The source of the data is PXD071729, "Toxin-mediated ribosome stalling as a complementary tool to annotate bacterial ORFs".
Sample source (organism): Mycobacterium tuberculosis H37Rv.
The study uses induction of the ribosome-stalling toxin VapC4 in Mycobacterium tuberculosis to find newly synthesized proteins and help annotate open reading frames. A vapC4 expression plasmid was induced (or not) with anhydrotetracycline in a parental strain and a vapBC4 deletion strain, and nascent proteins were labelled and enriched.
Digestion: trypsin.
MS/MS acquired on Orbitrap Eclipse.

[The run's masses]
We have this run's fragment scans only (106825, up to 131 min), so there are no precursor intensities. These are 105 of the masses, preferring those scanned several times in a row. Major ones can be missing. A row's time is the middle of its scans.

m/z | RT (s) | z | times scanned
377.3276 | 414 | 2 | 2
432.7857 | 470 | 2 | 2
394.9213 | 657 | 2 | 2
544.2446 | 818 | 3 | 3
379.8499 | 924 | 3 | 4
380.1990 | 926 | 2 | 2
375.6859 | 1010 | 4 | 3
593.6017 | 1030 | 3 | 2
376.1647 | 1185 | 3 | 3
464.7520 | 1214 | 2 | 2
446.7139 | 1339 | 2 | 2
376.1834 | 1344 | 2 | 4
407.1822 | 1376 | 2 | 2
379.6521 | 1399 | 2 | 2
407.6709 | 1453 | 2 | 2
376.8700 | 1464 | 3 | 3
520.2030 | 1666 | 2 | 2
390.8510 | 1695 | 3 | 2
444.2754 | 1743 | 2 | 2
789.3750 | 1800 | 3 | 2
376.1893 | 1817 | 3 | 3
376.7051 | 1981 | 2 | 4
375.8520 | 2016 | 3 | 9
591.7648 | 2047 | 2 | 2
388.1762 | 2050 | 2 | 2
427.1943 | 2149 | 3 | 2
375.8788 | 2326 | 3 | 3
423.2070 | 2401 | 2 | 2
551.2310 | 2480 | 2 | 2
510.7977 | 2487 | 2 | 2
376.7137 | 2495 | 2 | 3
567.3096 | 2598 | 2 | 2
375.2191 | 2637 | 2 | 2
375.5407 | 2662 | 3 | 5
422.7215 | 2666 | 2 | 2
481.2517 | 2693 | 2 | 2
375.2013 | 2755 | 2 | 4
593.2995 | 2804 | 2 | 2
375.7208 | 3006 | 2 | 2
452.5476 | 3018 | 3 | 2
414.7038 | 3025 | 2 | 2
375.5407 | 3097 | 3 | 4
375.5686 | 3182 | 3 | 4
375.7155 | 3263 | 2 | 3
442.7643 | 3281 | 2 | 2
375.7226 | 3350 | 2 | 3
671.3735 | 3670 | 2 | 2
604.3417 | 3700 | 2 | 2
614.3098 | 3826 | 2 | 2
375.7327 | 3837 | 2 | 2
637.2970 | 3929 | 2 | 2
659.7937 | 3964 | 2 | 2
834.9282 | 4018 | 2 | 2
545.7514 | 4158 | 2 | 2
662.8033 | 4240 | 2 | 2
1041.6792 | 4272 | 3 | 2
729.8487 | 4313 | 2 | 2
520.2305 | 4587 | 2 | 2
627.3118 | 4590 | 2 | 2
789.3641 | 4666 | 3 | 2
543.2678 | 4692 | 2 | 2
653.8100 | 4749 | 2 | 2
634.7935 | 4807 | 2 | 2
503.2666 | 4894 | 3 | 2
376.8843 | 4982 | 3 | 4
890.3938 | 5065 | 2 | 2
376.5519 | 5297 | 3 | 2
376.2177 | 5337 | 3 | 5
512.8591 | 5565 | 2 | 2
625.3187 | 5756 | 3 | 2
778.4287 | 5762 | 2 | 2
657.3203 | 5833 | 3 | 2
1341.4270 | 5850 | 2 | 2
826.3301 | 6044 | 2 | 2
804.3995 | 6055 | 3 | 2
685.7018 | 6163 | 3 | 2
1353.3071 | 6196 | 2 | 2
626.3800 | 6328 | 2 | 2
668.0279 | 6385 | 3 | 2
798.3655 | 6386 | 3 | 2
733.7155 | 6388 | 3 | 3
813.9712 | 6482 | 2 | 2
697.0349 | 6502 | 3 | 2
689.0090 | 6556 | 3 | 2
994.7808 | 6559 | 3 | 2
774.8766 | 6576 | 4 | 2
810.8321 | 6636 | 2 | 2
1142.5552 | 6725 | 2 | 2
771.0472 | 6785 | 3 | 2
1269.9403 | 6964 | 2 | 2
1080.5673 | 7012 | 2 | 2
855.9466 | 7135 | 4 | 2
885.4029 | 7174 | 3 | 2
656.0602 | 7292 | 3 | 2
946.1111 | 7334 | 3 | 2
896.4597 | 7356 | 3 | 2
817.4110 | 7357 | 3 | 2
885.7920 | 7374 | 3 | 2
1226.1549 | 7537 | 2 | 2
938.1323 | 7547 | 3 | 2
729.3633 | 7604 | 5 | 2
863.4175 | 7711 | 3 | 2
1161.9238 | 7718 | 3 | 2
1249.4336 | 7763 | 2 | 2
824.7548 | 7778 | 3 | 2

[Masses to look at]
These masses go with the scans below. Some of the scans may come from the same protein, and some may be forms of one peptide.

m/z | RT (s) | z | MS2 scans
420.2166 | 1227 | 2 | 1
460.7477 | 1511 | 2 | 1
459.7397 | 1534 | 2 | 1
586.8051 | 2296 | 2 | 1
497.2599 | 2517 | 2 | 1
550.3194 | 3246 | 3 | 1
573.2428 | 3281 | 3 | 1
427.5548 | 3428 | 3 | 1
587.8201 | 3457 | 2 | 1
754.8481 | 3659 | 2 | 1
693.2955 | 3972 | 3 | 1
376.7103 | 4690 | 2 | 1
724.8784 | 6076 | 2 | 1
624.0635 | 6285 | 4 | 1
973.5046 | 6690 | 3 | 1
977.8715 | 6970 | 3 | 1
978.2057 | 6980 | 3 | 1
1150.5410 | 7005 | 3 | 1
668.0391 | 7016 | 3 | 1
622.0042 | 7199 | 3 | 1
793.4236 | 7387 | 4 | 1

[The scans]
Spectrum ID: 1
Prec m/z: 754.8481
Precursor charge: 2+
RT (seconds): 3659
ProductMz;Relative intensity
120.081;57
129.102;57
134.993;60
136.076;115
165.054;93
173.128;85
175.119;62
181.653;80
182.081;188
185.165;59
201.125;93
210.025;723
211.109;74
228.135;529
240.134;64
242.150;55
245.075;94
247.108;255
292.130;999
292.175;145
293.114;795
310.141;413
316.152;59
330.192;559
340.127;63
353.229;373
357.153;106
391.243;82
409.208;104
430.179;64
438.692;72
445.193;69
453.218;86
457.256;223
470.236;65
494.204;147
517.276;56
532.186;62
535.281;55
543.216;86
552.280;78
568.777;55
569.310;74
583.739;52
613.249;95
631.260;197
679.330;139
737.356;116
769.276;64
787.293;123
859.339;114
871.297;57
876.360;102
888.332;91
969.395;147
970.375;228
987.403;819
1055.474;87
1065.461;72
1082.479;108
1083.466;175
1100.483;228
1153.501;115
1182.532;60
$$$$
Matched peaks: [(182.08, "y1 +Y"), (310.14, "y2 +Q"), (409.21, "y3 +V"), (201.13, "b2 +VT"), (316.15, "b3 +D"), (445.19, "b4 +E"), (631.26, "b6 +GE"), (859.34, "b9 +GGN"), (987.40, "b10 +Q"), (1100.48, "b11 +I"), (292.13, "y2-18"), (293.11, "y2-17"), (613.25, "b6-18"), (969.40, "b10-18"), (970.38, "b10-17"), (1082.48, "b11-18"), (1083.47, "b11-17"), (1182.53, "b12-17"), (173.13, "a2"), (357.15, "internal GGNQ"), (136.08, "immonium Y")]
Proposed peptide: VTDEGEGGNQIVQY 0.99
From: Electron transfer flavoprotein subunit beta (etfB, P9WNG7)

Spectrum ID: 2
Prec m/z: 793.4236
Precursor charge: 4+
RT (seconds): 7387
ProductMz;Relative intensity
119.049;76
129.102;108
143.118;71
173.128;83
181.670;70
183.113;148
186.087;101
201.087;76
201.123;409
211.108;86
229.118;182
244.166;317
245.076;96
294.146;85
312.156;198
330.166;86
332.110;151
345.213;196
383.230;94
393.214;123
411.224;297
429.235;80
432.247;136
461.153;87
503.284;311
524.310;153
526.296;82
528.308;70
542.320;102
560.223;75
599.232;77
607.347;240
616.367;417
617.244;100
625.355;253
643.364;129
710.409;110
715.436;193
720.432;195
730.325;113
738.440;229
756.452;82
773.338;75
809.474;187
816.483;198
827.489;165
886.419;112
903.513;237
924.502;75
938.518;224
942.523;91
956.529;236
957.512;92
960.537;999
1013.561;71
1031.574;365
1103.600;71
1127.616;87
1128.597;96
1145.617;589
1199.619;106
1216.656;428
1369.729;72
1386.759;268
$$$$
Matched peaks: [(244.17, "y2 +PK"), (345.21, "y3 +T"), (432.25, "y4 +S"), (503.28, "y5 +A"), (616.37, "y6 +L"), (715.44, "y7 +V"), (816.48, "y8 +T"), (903.51, "y9 +S"), (960.54, "y10 +G"), (1031.57, "y11 +A"), (1145.62, "y12 +N"), (1216.66, "y13 +A"), (1386.76, "y15 +GL"), (229.12, "b2 +EV"), (330.17, "b3 +T"), (429.24, "b4 +V"), (542.32, "b5 +L"), (643.36, "b6 +T"), (756.45, "b7 +L"), (827.49, "b8 +A"), (956.53, "b9 +E"), (129.10, "y1-18"), (942.52, "y10-18"), (1013.56, "y11-18"), (1127.62, "y12-18"), (1128.60, "y12-17"), (1199.62, "y13-17"), (1369.73, "y15-17"), (211.11, "b2-18"), (312.16, "b3-18"), (411.22, "b4-18"), (524.31, "b5-18"), (625.36, "b6-18"), (738.44, "b7-18"), (809.47, "b8-18"), (938.52, "b9-18"), (201.12, "a2"), (186.09, "internal AN"), (201.09, "internal AE"), (245.08, "internal DE"), (332.11, "internal ESD"), (461.15, "internal ESDE")]
Proposed peptide: EVTVLTLAEIGVESDEVGLANAGSTVLASTPK 0.99
From: Electron transfer flavoprotein subunit beta (etfB, P9WNG7)

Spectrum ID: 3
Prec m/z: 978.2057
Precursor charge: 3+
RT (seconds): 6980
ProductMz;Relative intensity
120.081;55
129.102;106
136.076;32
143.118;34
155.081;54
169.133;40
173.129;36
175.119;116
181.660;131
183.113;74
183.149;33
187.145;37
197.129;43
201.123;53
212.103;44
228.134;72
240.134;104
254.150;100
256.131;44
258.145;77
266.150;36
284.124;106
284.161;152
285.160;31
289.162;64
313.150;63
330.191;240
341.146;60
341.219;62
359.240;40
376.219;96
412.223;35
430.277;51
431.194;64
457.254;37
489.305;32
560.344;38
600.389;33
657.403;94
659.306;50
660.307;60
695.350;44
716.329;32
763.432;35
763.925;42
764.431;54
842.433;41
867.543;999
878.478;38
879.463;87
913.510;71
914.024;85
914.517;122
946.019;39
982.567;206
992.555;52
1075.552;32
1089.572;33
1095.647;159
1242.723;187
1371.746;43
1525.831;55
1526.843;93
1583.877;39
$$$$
Matched peaks: [(376.22, "y3 +TQK"), (489.31, "y4 +I"), (560.34, "y5 +A"), (764.43, "y7 +GF"), (879.46, "y8 +N[+0.9840]"), (992.56, "y9 +I"), (1089.57, "y21^2"), (129.10, "y1-18"), (258.15, "y2-17"), (284.16, "b3-18"), (120.08, "immonium F")]
Proposed peptide: STLLNLISGIEKPTTGDVTIN[+0.9840]GFAITQK 0.85
From: Uncharacterized ABC transporter ATP-binding protein Rv0986 (Rv0986, P9WQK1)

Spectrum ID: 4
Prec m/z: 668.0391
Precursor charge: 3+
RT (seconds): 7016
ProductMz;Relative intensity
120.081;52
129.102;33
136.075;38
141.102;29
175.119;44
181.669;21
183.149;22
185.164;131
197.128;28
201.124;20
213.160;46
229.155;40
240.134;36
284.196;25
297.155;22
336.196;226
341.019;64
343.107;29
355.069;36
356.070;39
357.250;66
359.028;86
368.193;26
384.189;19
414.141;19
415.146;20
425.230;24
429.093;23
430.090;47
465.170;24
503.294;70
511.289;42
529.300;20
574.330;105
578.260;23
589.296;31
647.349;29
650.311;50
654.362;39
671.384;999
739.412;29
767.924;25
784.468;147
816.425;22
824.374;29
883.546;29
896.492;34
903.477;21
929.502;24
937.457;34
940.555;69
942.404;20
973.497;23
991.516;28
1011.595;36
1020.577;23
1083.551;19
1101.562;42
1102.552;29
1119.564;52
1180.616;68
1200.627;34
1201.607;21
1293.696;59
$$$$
Matched peaks: [(175.12, "y1 +R"), (503.29, "y4 +SQI"), (574.33, "y5 +A"), (671.38, "y6 +P"), (336.20, "y6^2"), (784.47, "y7 +I"), (940.56, "y9 +GV"), (1011.60, "y10 +A"), (529.30, "b6"), (991.52, "b10"), (1119.56, "b12 +AG"), (654.36, "y6-17"), (240.13, "b3-18"), (297.16, "b4-18"), (511.29, "b6-18"), (973.50, "b10-18"), (1101.56, "b12-18"), (1200.63, "b13-18"), (185.16, "internal VI-28"), (201.12, "internal SL"), (213.16, "internal VI"), (384.19, "internal PASQ"), (136.08, "immonium Y")]
Proposed peptide: GSLGTLLDYAAGVIPASQIR 0.90
From: Putative peptidoglycan hydrolase Rv2525c (Rv2525c, I6XEI5)

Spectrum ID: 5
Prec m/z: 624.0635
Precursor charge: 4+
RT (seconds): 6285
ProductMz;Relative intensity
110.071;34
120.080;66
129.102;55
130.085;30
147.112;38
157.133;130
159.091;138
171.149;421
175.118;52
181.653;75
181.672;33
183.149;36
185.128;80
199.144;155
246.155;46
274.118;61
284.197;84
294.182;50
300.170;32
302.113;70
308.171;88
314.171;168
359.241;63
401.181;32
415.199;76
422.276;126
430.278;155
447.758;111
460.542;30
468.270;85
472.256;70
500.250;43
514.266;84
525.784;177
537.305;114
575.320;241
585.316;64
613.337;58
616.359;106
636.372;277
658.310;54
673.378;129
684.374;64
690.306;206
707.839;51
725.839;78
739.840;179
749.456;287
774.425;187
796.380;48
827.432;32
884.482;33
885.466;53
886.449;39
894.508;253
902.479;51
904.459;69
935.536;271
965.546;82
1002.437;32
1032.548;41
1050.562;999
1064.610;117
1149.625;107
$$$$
Matched peaks: [(175.12, "y1 +R"), (246.16, "y2 +A"), (359.24, "y3 +L"), (430.28, "y4 +A"), (616.36, "y5 +W"), (673.38, "y6 +G"), (774.43, "y7 +T"), (902.48, "y8 +Q"), (308.17, "b3 +AVH"), (690.31, "b13^2"), (460.54, "b13^3"), (739.84, "b14^2 +V"), (796.38, "b15^2 +I"), (300.17, "y5-17^2"), (884.48, "y8-18"), (885.47, "y8-17"), (110.07, "immonium H"), (159.09, "immonium W")]
Proposed peptide: AVHLKDDGM[+15.9949]HGSDVIQTGWALAR 0.99
From: Electron transfer flavoprotein subunit beta (etfB, P9WNG7)
Looks chimeric with: VVDWLVDKFK [z=2] - y1 147.11, b2 199.14, y2 294.18, b3 314.17, y3 422.28, b4 500.25, y4 537.31, b5 613.34, y5 636.37, y6 749.46, b7 827.43, y7 935.54, y8 1050.56, y9 1149.63

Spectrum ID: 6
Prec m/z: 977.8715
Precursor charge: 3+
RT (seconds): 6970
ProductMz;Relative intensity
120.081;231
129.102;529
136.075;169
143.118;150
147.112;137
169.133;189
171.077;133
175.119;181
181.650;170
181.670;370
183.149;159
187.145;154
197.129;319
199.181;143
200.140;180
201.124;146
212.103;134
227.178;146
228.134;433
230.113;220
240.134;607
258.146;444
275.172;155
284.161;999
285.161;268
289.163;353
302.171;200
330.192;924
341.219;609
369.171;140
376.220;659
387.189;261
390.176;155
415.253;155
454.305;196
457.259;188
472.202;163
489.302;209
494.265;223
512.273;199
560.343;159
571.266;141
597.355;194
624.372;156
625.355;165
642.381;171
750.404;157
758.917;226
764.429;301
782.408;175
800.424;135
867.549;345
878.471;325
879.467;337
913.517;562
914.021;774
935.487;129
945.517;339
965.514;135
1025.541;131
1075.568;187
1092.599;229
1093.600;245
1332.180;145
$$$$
Against scan 3, the neutral mass is about 1.00 Da lighter. The peaks in common include scan 3's y3, y4, y5 and y7. Moved by the same mass: scan 3's y8 to 878.47.
Matched peaks: [(147.11, "y1 +K"), (275.17, "y2 +Q"), (376.22, "y3 +T"), (489.30, "y4 +I"), (560.34, "y5 +A"), (764.43, "y7 +GF"), (878.47, "y8 +N"), (1092.60, "y10 +TI"), (302.17, "b3 +STL"), (415.25, "b4 +L"), (642.38, "b6 +NL"), (129.10, "y1-18"), (258.15, "y2-17"), (1075.57, "y10-17"), (171.08, "b2-18"), (284.16, "b3-18"), (512.27, "b5-17"), (624.37, "b6-18"), (625.36, "b6-17"), (341.22, "internal LLN"), (387.19, "internal SGIE"), (390.18, "internal NGFA"), (454.31, "internal LLNL"), (472.20, "internal PTTGD"), (120.08, "immonium F"), (879.47, "y8 13C"), (1093.60, "y10 13C")]
Proposed peptide: STLLNLISGIEKPTTGDVTINGFAITQK 0.90
From: Uncharacterized ABC transporter ATP-binding protein Rv0986 (Rv0986, P9WQK1)

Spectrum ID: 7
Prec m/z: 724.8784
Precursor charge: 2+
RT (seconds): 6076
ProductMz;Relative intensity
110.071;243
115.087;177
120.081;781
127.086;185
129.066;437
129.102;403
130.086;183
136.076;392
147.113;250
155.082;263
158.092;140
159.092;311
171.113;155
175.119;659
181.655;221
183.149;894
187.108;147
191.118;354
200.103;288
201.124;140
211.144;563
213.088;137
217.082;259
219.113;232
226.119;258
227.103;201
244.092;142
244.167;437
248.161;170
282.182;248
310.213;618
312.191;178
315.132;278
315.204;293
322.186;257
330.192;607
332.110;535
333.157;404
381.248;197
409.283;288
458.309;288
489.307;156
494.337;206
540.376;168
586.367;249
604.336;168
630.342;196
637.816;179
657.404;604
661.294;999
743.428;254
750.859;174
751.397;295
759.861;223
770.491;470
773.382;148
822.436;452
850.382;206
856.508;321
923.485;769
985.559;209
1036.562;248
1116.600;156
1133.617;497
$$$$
Matched peaks: [(147.11, "y1 +K"), (244.17, "y2 +P"), (315.20, "y3 +A"), (630.34, "y6 +ESV"), (743.43, "y7 +L"), (856.51, "y8 +L"), (985.56, "y9 +E"), (1116.60, "y10 +M"), (219.11, "b2 +FA"), (333.16, "b3 +N"), (129.10, "y1-18"), (130.09, "y1-17"), (191.12, "a2"), (120.08, "immonium F")]
Proposed peptide: FANMELLESVAPK 0.99
From: UPF0353 protein Rv1481 (Rv1481, P9WFJ7)
Looks chimeric with: GAADPLTAFDQLTK [z=2] - b2 129.07, b3 200.10, y2 248.16, b4 315.13, y4 489.31, y5 604.34, y6 751.40, y7 822.44, y8 923.49, y10 1133.62

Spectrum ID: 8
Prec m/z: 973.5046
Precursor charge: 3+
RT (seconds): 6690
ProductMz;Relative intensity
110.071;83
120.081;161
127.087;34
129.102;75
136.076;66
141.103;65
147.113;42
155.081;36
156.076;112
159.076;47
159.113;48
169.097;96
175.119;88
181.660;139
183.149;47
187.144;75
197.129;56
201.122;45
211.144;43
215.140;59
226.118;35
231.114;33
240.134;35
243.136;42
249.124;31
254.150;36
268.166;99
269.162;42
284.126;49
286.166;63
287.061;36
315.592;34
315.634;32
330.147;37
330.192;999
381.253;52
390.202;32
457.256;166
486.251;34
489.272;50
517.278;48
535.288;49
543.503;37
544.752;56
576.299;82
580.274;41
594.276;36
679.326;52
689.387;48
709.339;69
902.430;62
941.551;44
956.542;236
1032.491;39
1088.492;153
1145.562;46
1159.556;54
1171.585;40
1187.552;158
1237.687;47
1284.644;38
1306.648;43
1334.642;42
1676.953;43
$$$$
Matched peaks: [(147.11, "y1 +K"), (390.20, "y3 +NE"), (489.27, "y4 +V"), (576.30, "y5 +S"), (689.39, "y6 +I"), (956.54, "y9 +PAV"), (215.14, "b2 +IT"), (902.43, "b8"), (1088.49, "b10 +EG"), (544.75, "b10^2"), (1187.55, "b11 +V"), (594.28, "b11^2"), (1334.64, "b12 +F"), (129.10, "y1-18"), (197.13, "b2-18"), (254.15, "b3-18"), (709.34, "b13-18^2"), (187.14, "a2"), (268.17, "internal PAV"), (381.25, "internal LPAV"), (120.08, "immonium F")]
Proposed peptide: ITGERETDEGVFTLEATLPAVISVNEK 0.90
From: Electron transfer flavoprotein subunit beta (etfB, P9WNG7)

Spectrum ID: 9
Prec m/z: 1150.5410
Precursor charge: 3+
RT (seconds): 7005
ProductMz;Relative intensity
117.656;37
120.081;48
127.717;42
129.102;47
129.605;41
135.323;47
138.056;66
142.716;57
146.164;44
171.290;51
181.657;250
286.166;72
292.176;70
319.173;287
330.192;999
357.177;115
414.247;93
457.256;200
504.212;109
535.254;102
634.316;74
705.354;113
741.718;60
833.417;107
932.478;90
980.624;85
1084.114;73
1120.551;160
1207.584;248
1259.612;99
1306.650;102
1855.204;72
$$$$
Matched peaks: [(319.17, "y3 +GSR"), (535.25, "y5 +TD"), (634.32, "y6 +V"), (705.35, "y7 +A"), (833.42, "y8 +Q"), (932.48, "y9 +V"), (1120.55, "y11 +ST"), (1207.58, "y12 +S"), (1306.65, "y13 +V"), (357.18, "b3 +VEQ"), (504.21, "b4 +M[+15.9949]")]
Proposed peptide: VEQM[+15.9949]IAQGQWAEAQDELAEVSSTVQAVTDGSR 0.90
From: Anti-sigma-D factor RsdA (rsdA, P9WJ71)

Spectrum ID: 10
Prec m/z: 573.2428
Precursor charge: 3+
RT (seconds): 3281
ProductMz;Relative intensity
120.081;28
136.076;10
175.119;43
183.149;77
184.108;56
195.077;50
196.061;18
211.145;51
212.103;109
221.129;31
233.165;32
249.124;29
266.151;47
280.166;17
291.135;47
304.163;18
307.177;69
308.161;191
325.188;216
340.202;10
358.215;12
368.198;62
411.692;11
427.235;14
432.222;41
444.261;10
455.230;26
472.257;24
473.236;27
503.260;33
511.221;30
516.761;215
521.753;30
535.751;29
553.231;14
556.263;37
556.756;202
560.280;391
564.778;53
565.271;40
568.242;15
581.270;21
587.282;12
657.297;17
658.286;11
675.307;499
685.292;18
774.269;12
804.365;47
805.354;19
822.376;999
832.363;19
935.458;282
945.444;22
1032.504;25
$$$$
Matched peaks: [(175.12, "y1 +R"), (581.27, "y5"), (291.14, "y5^2"), (774.27, "b7"), (136.08, "immonium Y")]
Proposed peptide: DYAHDGDISYGEYGR 0.60
From: Probable carboxylic ester hydrolase LipM (lipM, Q50681), if the peptide is right
Looks chimeric with: NPLFDGAQER [z=2] - b2 212.10, y2 304.16, b3 325.19, y3 432.22, b4 472.26, y4 503.26, y5 560.28, b5 587.28, y6 675.31, y7 822.38, y8 935.46, y9 1032.50

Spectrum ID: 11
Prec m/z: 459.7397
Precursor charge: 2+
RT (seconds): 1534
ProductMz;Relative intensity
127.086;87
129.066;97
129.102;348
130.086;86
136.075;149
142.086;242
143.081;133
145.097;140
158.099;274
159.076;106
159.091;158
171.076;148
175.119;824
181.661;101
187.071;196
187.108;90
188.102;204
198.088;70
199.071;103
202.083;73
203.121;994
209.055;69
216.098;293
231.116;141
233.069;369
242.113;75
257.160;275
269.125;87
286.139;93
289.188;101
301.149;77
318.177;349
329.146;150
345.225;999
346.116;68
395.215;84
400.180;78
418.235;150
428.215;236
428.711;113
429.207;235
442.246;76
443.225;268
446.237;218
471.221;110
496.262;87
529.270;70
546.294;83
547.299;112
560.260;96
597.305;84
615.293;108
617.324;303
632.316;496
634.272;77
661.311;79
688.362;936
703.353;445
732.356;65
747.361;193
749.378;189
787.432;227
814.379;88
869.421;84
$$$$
Matched peaks: [(289.19, "y3 +AAK"), (418.24, "y4 +E"), (546.29, "y5 +Q"), (617.32, "y6 +A"), (688.36, "y7 +A"), (787.43, "y8 +V"), (231.12, "b2 +MV"), (129.10, "y1-18"), (130.09, "y1-17"), (529.27, "y5-17"), (203.12, "a2"), (329.15, "internal AQE"), (400.18, "internal AAQE")]
Proposed peptide: MVAAQEAAK 0.99
From: UPF0353 protein Rv1481 (Rv1481, P9WFJ7)
Looks chimeric with: NTAWQNGK [z=2] - b2 216.10, y3 318.18, y4 446.24, y5 632.32, y6 703.35

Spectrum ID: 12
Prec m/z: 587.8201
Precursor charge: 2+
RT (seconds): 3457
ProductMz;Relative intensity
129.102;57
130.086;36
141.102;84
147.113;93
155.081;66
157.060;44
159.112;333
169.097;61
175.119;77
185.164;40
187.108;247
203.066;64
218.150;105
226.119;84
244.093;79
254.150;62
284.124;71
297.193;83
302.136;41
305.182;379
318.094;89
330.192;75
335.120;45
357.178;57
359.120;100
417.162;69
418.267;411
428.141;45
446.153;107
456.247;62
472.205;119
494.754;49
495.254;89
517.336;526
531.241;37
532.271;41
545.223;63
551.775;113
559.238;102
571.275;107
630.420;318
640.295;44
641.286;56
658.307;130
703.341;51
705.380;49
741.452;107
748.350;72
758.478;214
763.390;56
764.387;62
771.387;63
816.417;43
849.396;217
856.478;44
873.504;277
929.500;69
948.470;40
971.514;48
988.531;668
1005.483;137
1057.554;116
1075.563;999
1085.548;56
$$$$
Matched peaks: [(147.11, "y1 +K"), (218.15, "y2 +A"), (305.18, "y3 +S"), (418.27, "y4 +L"), (517.34, "y5 +V"), (630.42, "y6 +I"), (758.48, "y7 +Q"), (873.50, "y8 +D"), (988.53, "y9 +D"), (1075.56, "y10 +S"), (187.11, "b2 +VS"), (302.14, "b3 +D"), (417.16, "b4 +D"), (545.22, "b5 +Q"), (658.31, "b6 +I"), (129.10, "y1-18"), (130.09, "y1-17"), (741.45, "y7-17"), (856.48, "y8-17"), (971.51, "y9-17"), (1057.55, "y10-18"), (169.10, "b2-18"), (284.12, "b3-18"), (640.30, "b6-18"), (159.11, "a2"), (203.07, "internal SD"), (244.09, "internal DQ"), (318.09, "internal SDD"), (357.18, "internal DQI"), (359.12, "internal DDQ"), (446.15, "internal SDDQ"), (456.25, "internal DQIV"), (472.21, "internal DDQI")]
Proposed peptide: VSDDQIVLSAK 0.99
From: Anti-sigma-D factor RsdA (rsdA, P9WJ71)

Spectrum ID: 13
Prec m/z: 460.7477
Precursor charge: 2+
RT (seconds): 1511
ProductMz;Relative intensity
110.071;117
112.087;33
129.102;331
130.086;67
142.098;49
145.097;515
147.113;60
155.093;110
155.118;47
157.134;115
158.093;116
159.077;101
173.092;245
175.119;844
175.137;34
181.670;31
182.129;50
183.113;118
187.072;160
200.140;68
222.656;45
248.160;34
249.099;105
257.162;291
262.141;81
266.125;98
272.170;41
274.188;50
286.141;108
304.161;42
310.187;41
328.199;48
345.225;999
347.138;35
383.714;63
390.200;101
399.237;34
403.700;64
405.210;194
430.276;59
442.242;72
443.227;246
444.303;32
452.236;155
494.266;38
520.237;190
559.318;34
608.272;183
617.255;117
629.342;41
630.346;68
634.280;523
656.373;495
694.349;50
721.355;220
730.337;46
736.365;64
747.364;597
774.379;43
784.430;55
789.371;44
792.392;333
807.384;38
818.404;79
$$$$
Matched peaks: [(147.11, "y1 +K"), (262.14, "y2 +D"), (390.20, "y4 +GA"), (608.27, "y6 +SM"), (721.36, "y7 +L"), (792.39, "y8 +A"), (200.14, "b2 +KA"), (774.38, "b8"), (129.10, "y1-18"), (130.09, "y1-17"), (182.13, "b2-18"), (183.11, "b2-17"), (452.24, "prec-17^2")]
Proposed peptide: KALSMGADK 0.99
From: Electron transfer flavoprotein subunit beta (etfB, P9WNG7)
Looks chimeric with: TALNDTER [z=2] - b2 173.09, y1 175.12, y2 304.16, y3 405.21, y4 520.24, y5 634.28, y6 747.36, y7 818.40

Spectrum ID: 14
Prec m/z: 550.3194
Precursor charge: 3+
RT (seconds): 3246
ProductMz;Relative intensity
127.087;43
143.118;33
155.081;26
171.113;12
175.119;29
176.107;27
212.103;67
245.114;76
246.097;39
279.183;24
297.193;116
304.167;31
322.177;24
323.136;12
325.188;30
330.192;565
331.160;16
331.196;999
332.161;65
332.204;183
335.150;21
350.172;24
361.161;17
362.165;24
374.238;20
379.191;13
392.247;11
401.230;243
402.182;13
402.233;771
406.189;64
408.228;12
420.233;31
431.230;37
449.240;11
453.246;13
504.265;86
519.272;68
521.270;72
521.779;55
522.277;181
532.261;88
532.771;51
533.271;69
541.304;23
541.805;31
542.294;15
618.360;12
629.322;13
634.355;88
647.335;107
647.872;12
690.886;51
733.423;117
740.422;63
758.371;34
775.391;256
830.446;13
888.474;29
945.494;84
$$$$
Matched peaks: no assignments
Proposed peptide: none found
Some peaks fit a peptide that may have been co-isolated: GPGIQQLAC[+57.0215]R [z=2] - b2 155.08, y1 175.12, b3 212.10, b4 325.19, y2 335.15, y3 406.19, b5 453.25, y4 519.27, y6 775.39, y7 888.47, y8 945.49

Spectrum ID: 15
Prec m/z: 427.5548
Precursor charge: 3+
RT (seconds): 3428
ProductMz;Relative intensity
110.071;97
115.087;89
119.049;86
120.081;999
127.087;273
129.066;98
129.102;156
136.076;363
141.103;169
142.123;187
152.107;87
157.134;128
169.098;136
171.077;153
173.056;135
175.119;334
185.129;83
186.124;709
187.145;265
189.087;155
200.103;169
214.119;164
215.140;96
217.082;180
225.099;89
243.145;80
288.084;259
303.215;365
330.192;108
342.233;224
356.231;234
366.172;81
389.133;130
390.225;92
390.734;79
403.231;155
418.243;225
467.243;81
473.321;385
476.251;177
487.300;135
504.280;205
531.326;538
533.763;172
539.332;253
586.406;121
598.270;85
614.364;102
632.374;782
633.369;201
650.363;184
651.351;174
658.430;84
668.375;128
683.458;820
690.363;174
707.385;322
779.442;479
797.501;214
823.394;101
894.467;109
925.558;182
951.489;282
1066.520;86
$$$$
Matched peaks: no assignments
Proposed peptide: not identified

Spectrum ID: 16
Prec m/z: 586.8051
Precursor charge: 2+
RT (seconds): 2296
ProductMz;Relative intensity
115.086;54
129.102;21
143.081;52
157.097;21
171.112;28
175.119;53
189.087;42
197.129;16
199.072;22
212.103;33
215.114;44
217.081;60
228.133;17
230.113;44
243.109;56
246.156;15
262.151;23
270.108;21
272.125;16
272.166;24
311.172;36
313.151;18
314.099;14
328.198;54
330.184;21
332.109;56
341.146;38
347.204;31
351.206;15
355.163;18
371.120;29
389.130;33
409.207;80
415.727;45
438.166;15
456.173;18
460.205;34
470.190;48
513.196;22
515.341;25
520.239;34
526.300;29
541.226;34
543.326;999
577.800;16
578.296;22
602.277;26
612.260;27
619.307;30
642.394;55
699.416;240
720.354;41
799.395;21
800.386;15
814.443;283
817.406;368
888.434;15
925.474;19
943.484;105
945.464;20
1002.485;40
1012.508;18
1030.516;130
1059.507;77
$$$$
Matched peaks: [(175.12, "y1 +R"), (262.15, "y2 +S"), (520.24, "y4 +EE"), (619.31, "y5 +V"), (720.35, "y6 +T"), (817.41, "y7 +P"), (409.21, "y7^2"), (888.43, "y8 +A"), (945.46, "y9 +G"), (1002.49, "y10 +G"), (1059.51, "y11 +G"), (171.11, "b2 +LG"), (228.13, "b3 +G"), (602.28, "y5-17"), (799.40, "y7-18"), (800.39, "y7-17"), (577.80, "prec-18^2"), (243.11, "internal GGGA")]
Proposed peptide: LGGGAPTVEESR 0.90
From: Possible acyltransferase (Rv3814c, O07809)

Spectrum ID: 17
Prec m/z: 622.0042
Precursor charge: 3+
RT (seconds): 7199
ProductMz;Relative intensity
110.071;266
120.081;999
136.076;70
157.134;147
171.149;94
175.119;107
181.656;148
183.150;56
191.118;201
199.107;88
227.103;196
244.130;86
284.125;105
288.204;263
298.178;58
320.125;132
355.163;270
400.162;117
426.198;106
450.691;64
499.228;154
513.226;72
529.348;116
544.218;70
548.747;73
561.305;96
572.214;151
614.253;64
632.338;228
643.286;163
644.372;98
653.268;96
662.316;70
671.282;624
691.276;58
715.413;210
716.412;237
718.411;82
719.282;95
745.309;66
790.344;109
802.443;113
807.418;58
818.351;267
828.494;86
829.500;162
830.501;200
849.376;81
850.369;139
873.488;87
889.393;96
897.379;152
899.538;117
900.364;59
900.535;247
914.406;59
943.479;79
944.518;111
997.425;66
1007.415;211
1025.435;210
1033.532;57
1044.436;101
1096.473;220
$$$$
Matched peaks: [(175.12, "y1 +R"), (288.20, "y2 +I"), (561.31, "y5 +TGD"), (632.34, "y6 +A"), (802.44, "y8 +GI"), (873.49, "y9 +A"), (944.52, "y10 +A"), (171.15, "a2"), (120.08, "immonium F")]
Proposed peptide: VVGAFFDAIAAGIATGDIR 0.90
From: HTH-type transcriptional regulator Rv1816 (Rv1816, P9WMC9)

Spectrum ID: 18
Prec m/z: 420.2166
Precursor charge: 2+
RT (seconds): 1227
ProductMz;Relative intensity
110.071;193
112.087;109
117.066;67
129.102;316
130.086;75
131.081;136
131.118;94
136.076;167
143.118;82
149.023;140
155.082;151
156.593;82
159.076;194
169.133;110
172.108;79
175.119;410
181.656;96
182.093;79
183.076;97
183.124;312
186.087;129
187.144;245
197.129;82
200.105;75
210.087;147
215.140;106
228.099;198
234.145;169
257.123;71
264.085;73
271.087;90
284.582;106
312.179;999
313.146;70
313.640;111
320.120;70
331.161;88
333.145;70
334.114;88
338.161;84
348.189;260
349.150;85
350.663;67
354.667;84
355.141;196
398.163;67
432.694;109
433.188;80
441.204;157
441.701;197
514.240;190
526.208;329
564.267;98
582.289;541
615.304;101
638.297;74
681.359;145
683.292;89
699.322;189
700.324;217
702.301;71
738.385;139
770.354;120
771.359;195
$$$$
Matched peaks: [(234.15, "y2 +SK"), (348.19, "y3 +N"), (582.29, "y5 +YA"), (681.36, "y6 +V"), (738.39, "y7 +G"), (159.08, "b2 +TG"), (129.10, "y1-18"), (130.09, "y1-17"), (331.16, "y3-17"), (131.08, "a2"), (349.15, "internal YAN"), (136.08, "immonium Y")]
Proposed peptide: TGVYANSK 0.99
From: Putative peptidoglycan hydrolase Rv2525c (Rv2525c, I6XEI5)

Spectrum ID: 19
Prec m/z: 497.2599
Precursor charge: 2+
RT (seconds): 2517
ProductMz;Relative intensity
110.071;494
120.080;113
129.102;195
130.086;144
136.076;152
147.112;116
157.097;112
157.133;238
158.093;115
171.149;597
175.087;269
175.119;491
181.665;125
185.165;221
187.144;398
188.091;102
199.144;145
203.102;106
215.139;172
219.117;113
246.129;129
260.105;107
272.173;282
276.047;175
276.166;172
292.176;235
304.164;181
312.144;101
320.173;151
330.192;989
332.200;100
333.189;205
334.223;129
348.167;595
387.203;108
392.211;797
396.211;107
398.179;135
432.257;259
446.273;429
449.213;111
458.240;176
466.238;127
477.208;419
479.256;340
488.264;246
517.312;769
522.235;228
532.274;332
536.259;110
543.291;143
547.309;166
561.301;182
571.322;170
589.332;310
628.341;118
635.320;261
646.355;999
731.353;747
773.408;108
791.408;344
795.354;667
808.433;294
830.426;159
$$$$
Matched peaks: [(175.12, "y1 +R"), (333.19, "y3 +SA"), (446.27, "y4 +L"), (517.31, "y5 +A"), (646.36, "y6 +E"), (392.21, "y7^2 +H"), (348.17, "b3 +[-17.0265]-QVH"), (477.21, "b4 +E"), (158.09, "y1-17"), (628.34, "y6-18"), (320.17, "a3"), (449.21, "a4"), (110.07, "immonium H")]
Proposed peptide: [-17.0265]-QVHEALSAR 0.99
From: Transcriptional regulator BlaI (blaI, P9WMJ5)

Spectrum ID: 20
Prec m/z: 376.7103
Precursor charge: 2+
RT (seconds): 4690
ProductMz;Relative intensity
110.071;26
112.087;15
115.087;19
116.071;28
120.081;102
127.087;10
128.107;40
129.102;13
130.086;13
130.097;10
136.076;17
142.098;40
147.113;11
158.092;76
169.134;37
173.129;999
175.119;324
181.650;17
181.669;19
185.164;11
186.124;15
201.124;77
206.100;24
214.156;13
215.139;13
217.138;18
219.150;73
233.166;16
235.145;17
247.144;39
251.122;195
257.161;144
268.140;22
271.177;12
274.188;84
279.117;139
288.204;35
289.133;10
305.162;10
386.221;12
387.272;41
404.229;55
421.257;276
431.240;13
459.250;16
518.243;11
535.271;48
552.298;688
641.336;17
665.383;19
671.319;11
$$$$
Matched peaks: no assignments
Proposed peptide: unassigned

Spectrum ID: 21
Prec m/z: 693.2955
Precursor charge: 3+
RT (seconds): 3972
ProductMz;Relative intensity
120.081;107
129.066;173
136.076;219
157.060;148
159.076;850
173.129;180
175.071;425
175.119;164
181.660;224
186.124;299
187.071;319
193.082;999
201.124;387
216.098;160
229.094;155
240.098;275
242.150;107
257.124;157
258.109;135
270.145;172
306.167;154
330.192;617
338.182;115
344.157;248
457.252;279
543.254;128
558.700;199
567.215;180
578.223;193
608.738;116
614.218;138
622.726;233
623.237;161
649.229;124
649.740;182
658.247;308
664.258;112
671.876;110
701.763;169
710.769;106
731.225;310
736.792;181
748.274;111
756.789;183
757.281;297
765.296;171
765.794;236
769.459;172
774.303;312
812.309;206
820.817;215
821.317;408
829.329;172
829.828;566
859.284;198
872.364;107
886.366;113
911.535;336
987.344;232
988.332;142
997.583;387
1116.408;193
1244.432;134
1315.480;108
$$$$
Matched peaks: no assignments
Proposed peptide: unidentified

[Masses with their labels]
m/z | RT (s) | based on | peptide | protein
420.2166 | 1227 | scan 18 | TGVYANSK | Rv2525c
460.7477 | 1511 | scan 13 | KALSMGADK | etfB
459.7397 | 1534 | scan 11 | MVAAQEAAK | Rv1481
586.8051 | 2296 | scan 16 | LGGGAPTVEESR | Possible acyltransferase (O07809)
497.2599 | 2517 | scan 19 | [-17.0265]-QVHEALSAR | blaI
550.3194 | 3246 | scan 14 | unassigned | -
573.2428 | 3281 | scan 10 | DYAHDGDISYGEYGR (uncertain) | lipM, if the peptide is right
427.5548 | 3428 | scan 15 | unassigned | -
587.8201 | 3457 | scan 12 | VSDDQIVLSAK | rsdA
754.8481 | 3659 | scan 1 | VTDEGEGGNQIVQY | etfB
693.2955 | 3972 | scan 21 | unassigned | -
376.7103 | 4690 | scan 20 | unassigned | -
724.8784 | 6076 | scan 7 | FANMELLESVAPK | Rv1481
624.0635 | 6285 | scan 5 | AVHLKDDGM[+15.9949]HGSDVIQTGWALAR | etfB
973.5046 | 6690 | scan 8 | ITGERETDEGVFTLEATLPAVISVNEK | etfB
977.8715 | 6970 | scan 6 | STLLNLISGIEKPTTGDVTINGFAITQK | Rv0986
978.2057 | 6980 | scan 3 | STLLNLISGIEKPTTGDVTIN[+0.9840]GFAITQK | Rv0986
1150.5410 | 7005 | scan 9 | VEQM[+15.9949]IAQGQWAEAQDELAEVSSTVQAVTDGSR | rsdA
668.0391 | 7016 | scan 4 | GSLGTLLDYAAGVIPASQIR | Rv2525c
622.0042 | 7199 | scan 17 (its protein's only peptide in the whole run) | VVGAFFDAIAAGIATGDIR | Rv1816 (rests on one peptide)
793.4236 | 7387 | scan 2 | EVTVLTLAEIGVESDEVGLANAGSTVLASTPK | etfB

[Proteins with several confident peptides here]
- Scans 1, 2, 5, 8 and 13: 5 peptides of Electron transfer flavoprotein subunit beta (etfB, P9WNG7). These scans cover residues 79-110, 161-187, 206-237 and 246-259 of its 266 residues.
- Scans 4 and 18: 2 peptides of Putative peptidoglycan hydrolase Rv2525c (Rv2525c, I6XEI5). These scans cover residues 36-55 and 172-179 of its 240 residues.
- Scans 7 and 11: 2 peptides of UPF0353 protein Rv1481 (Rv1481, P9WFJ7). These scans cover residues 47-59 and 119-127 of its 335 residues.
- Scans 9 and 12: 2 peptides of Anti-sigma-D factor RsdA (rsdA, P9WJ71). These scans cover residues 128-138 and 144-175 of its 299 residues.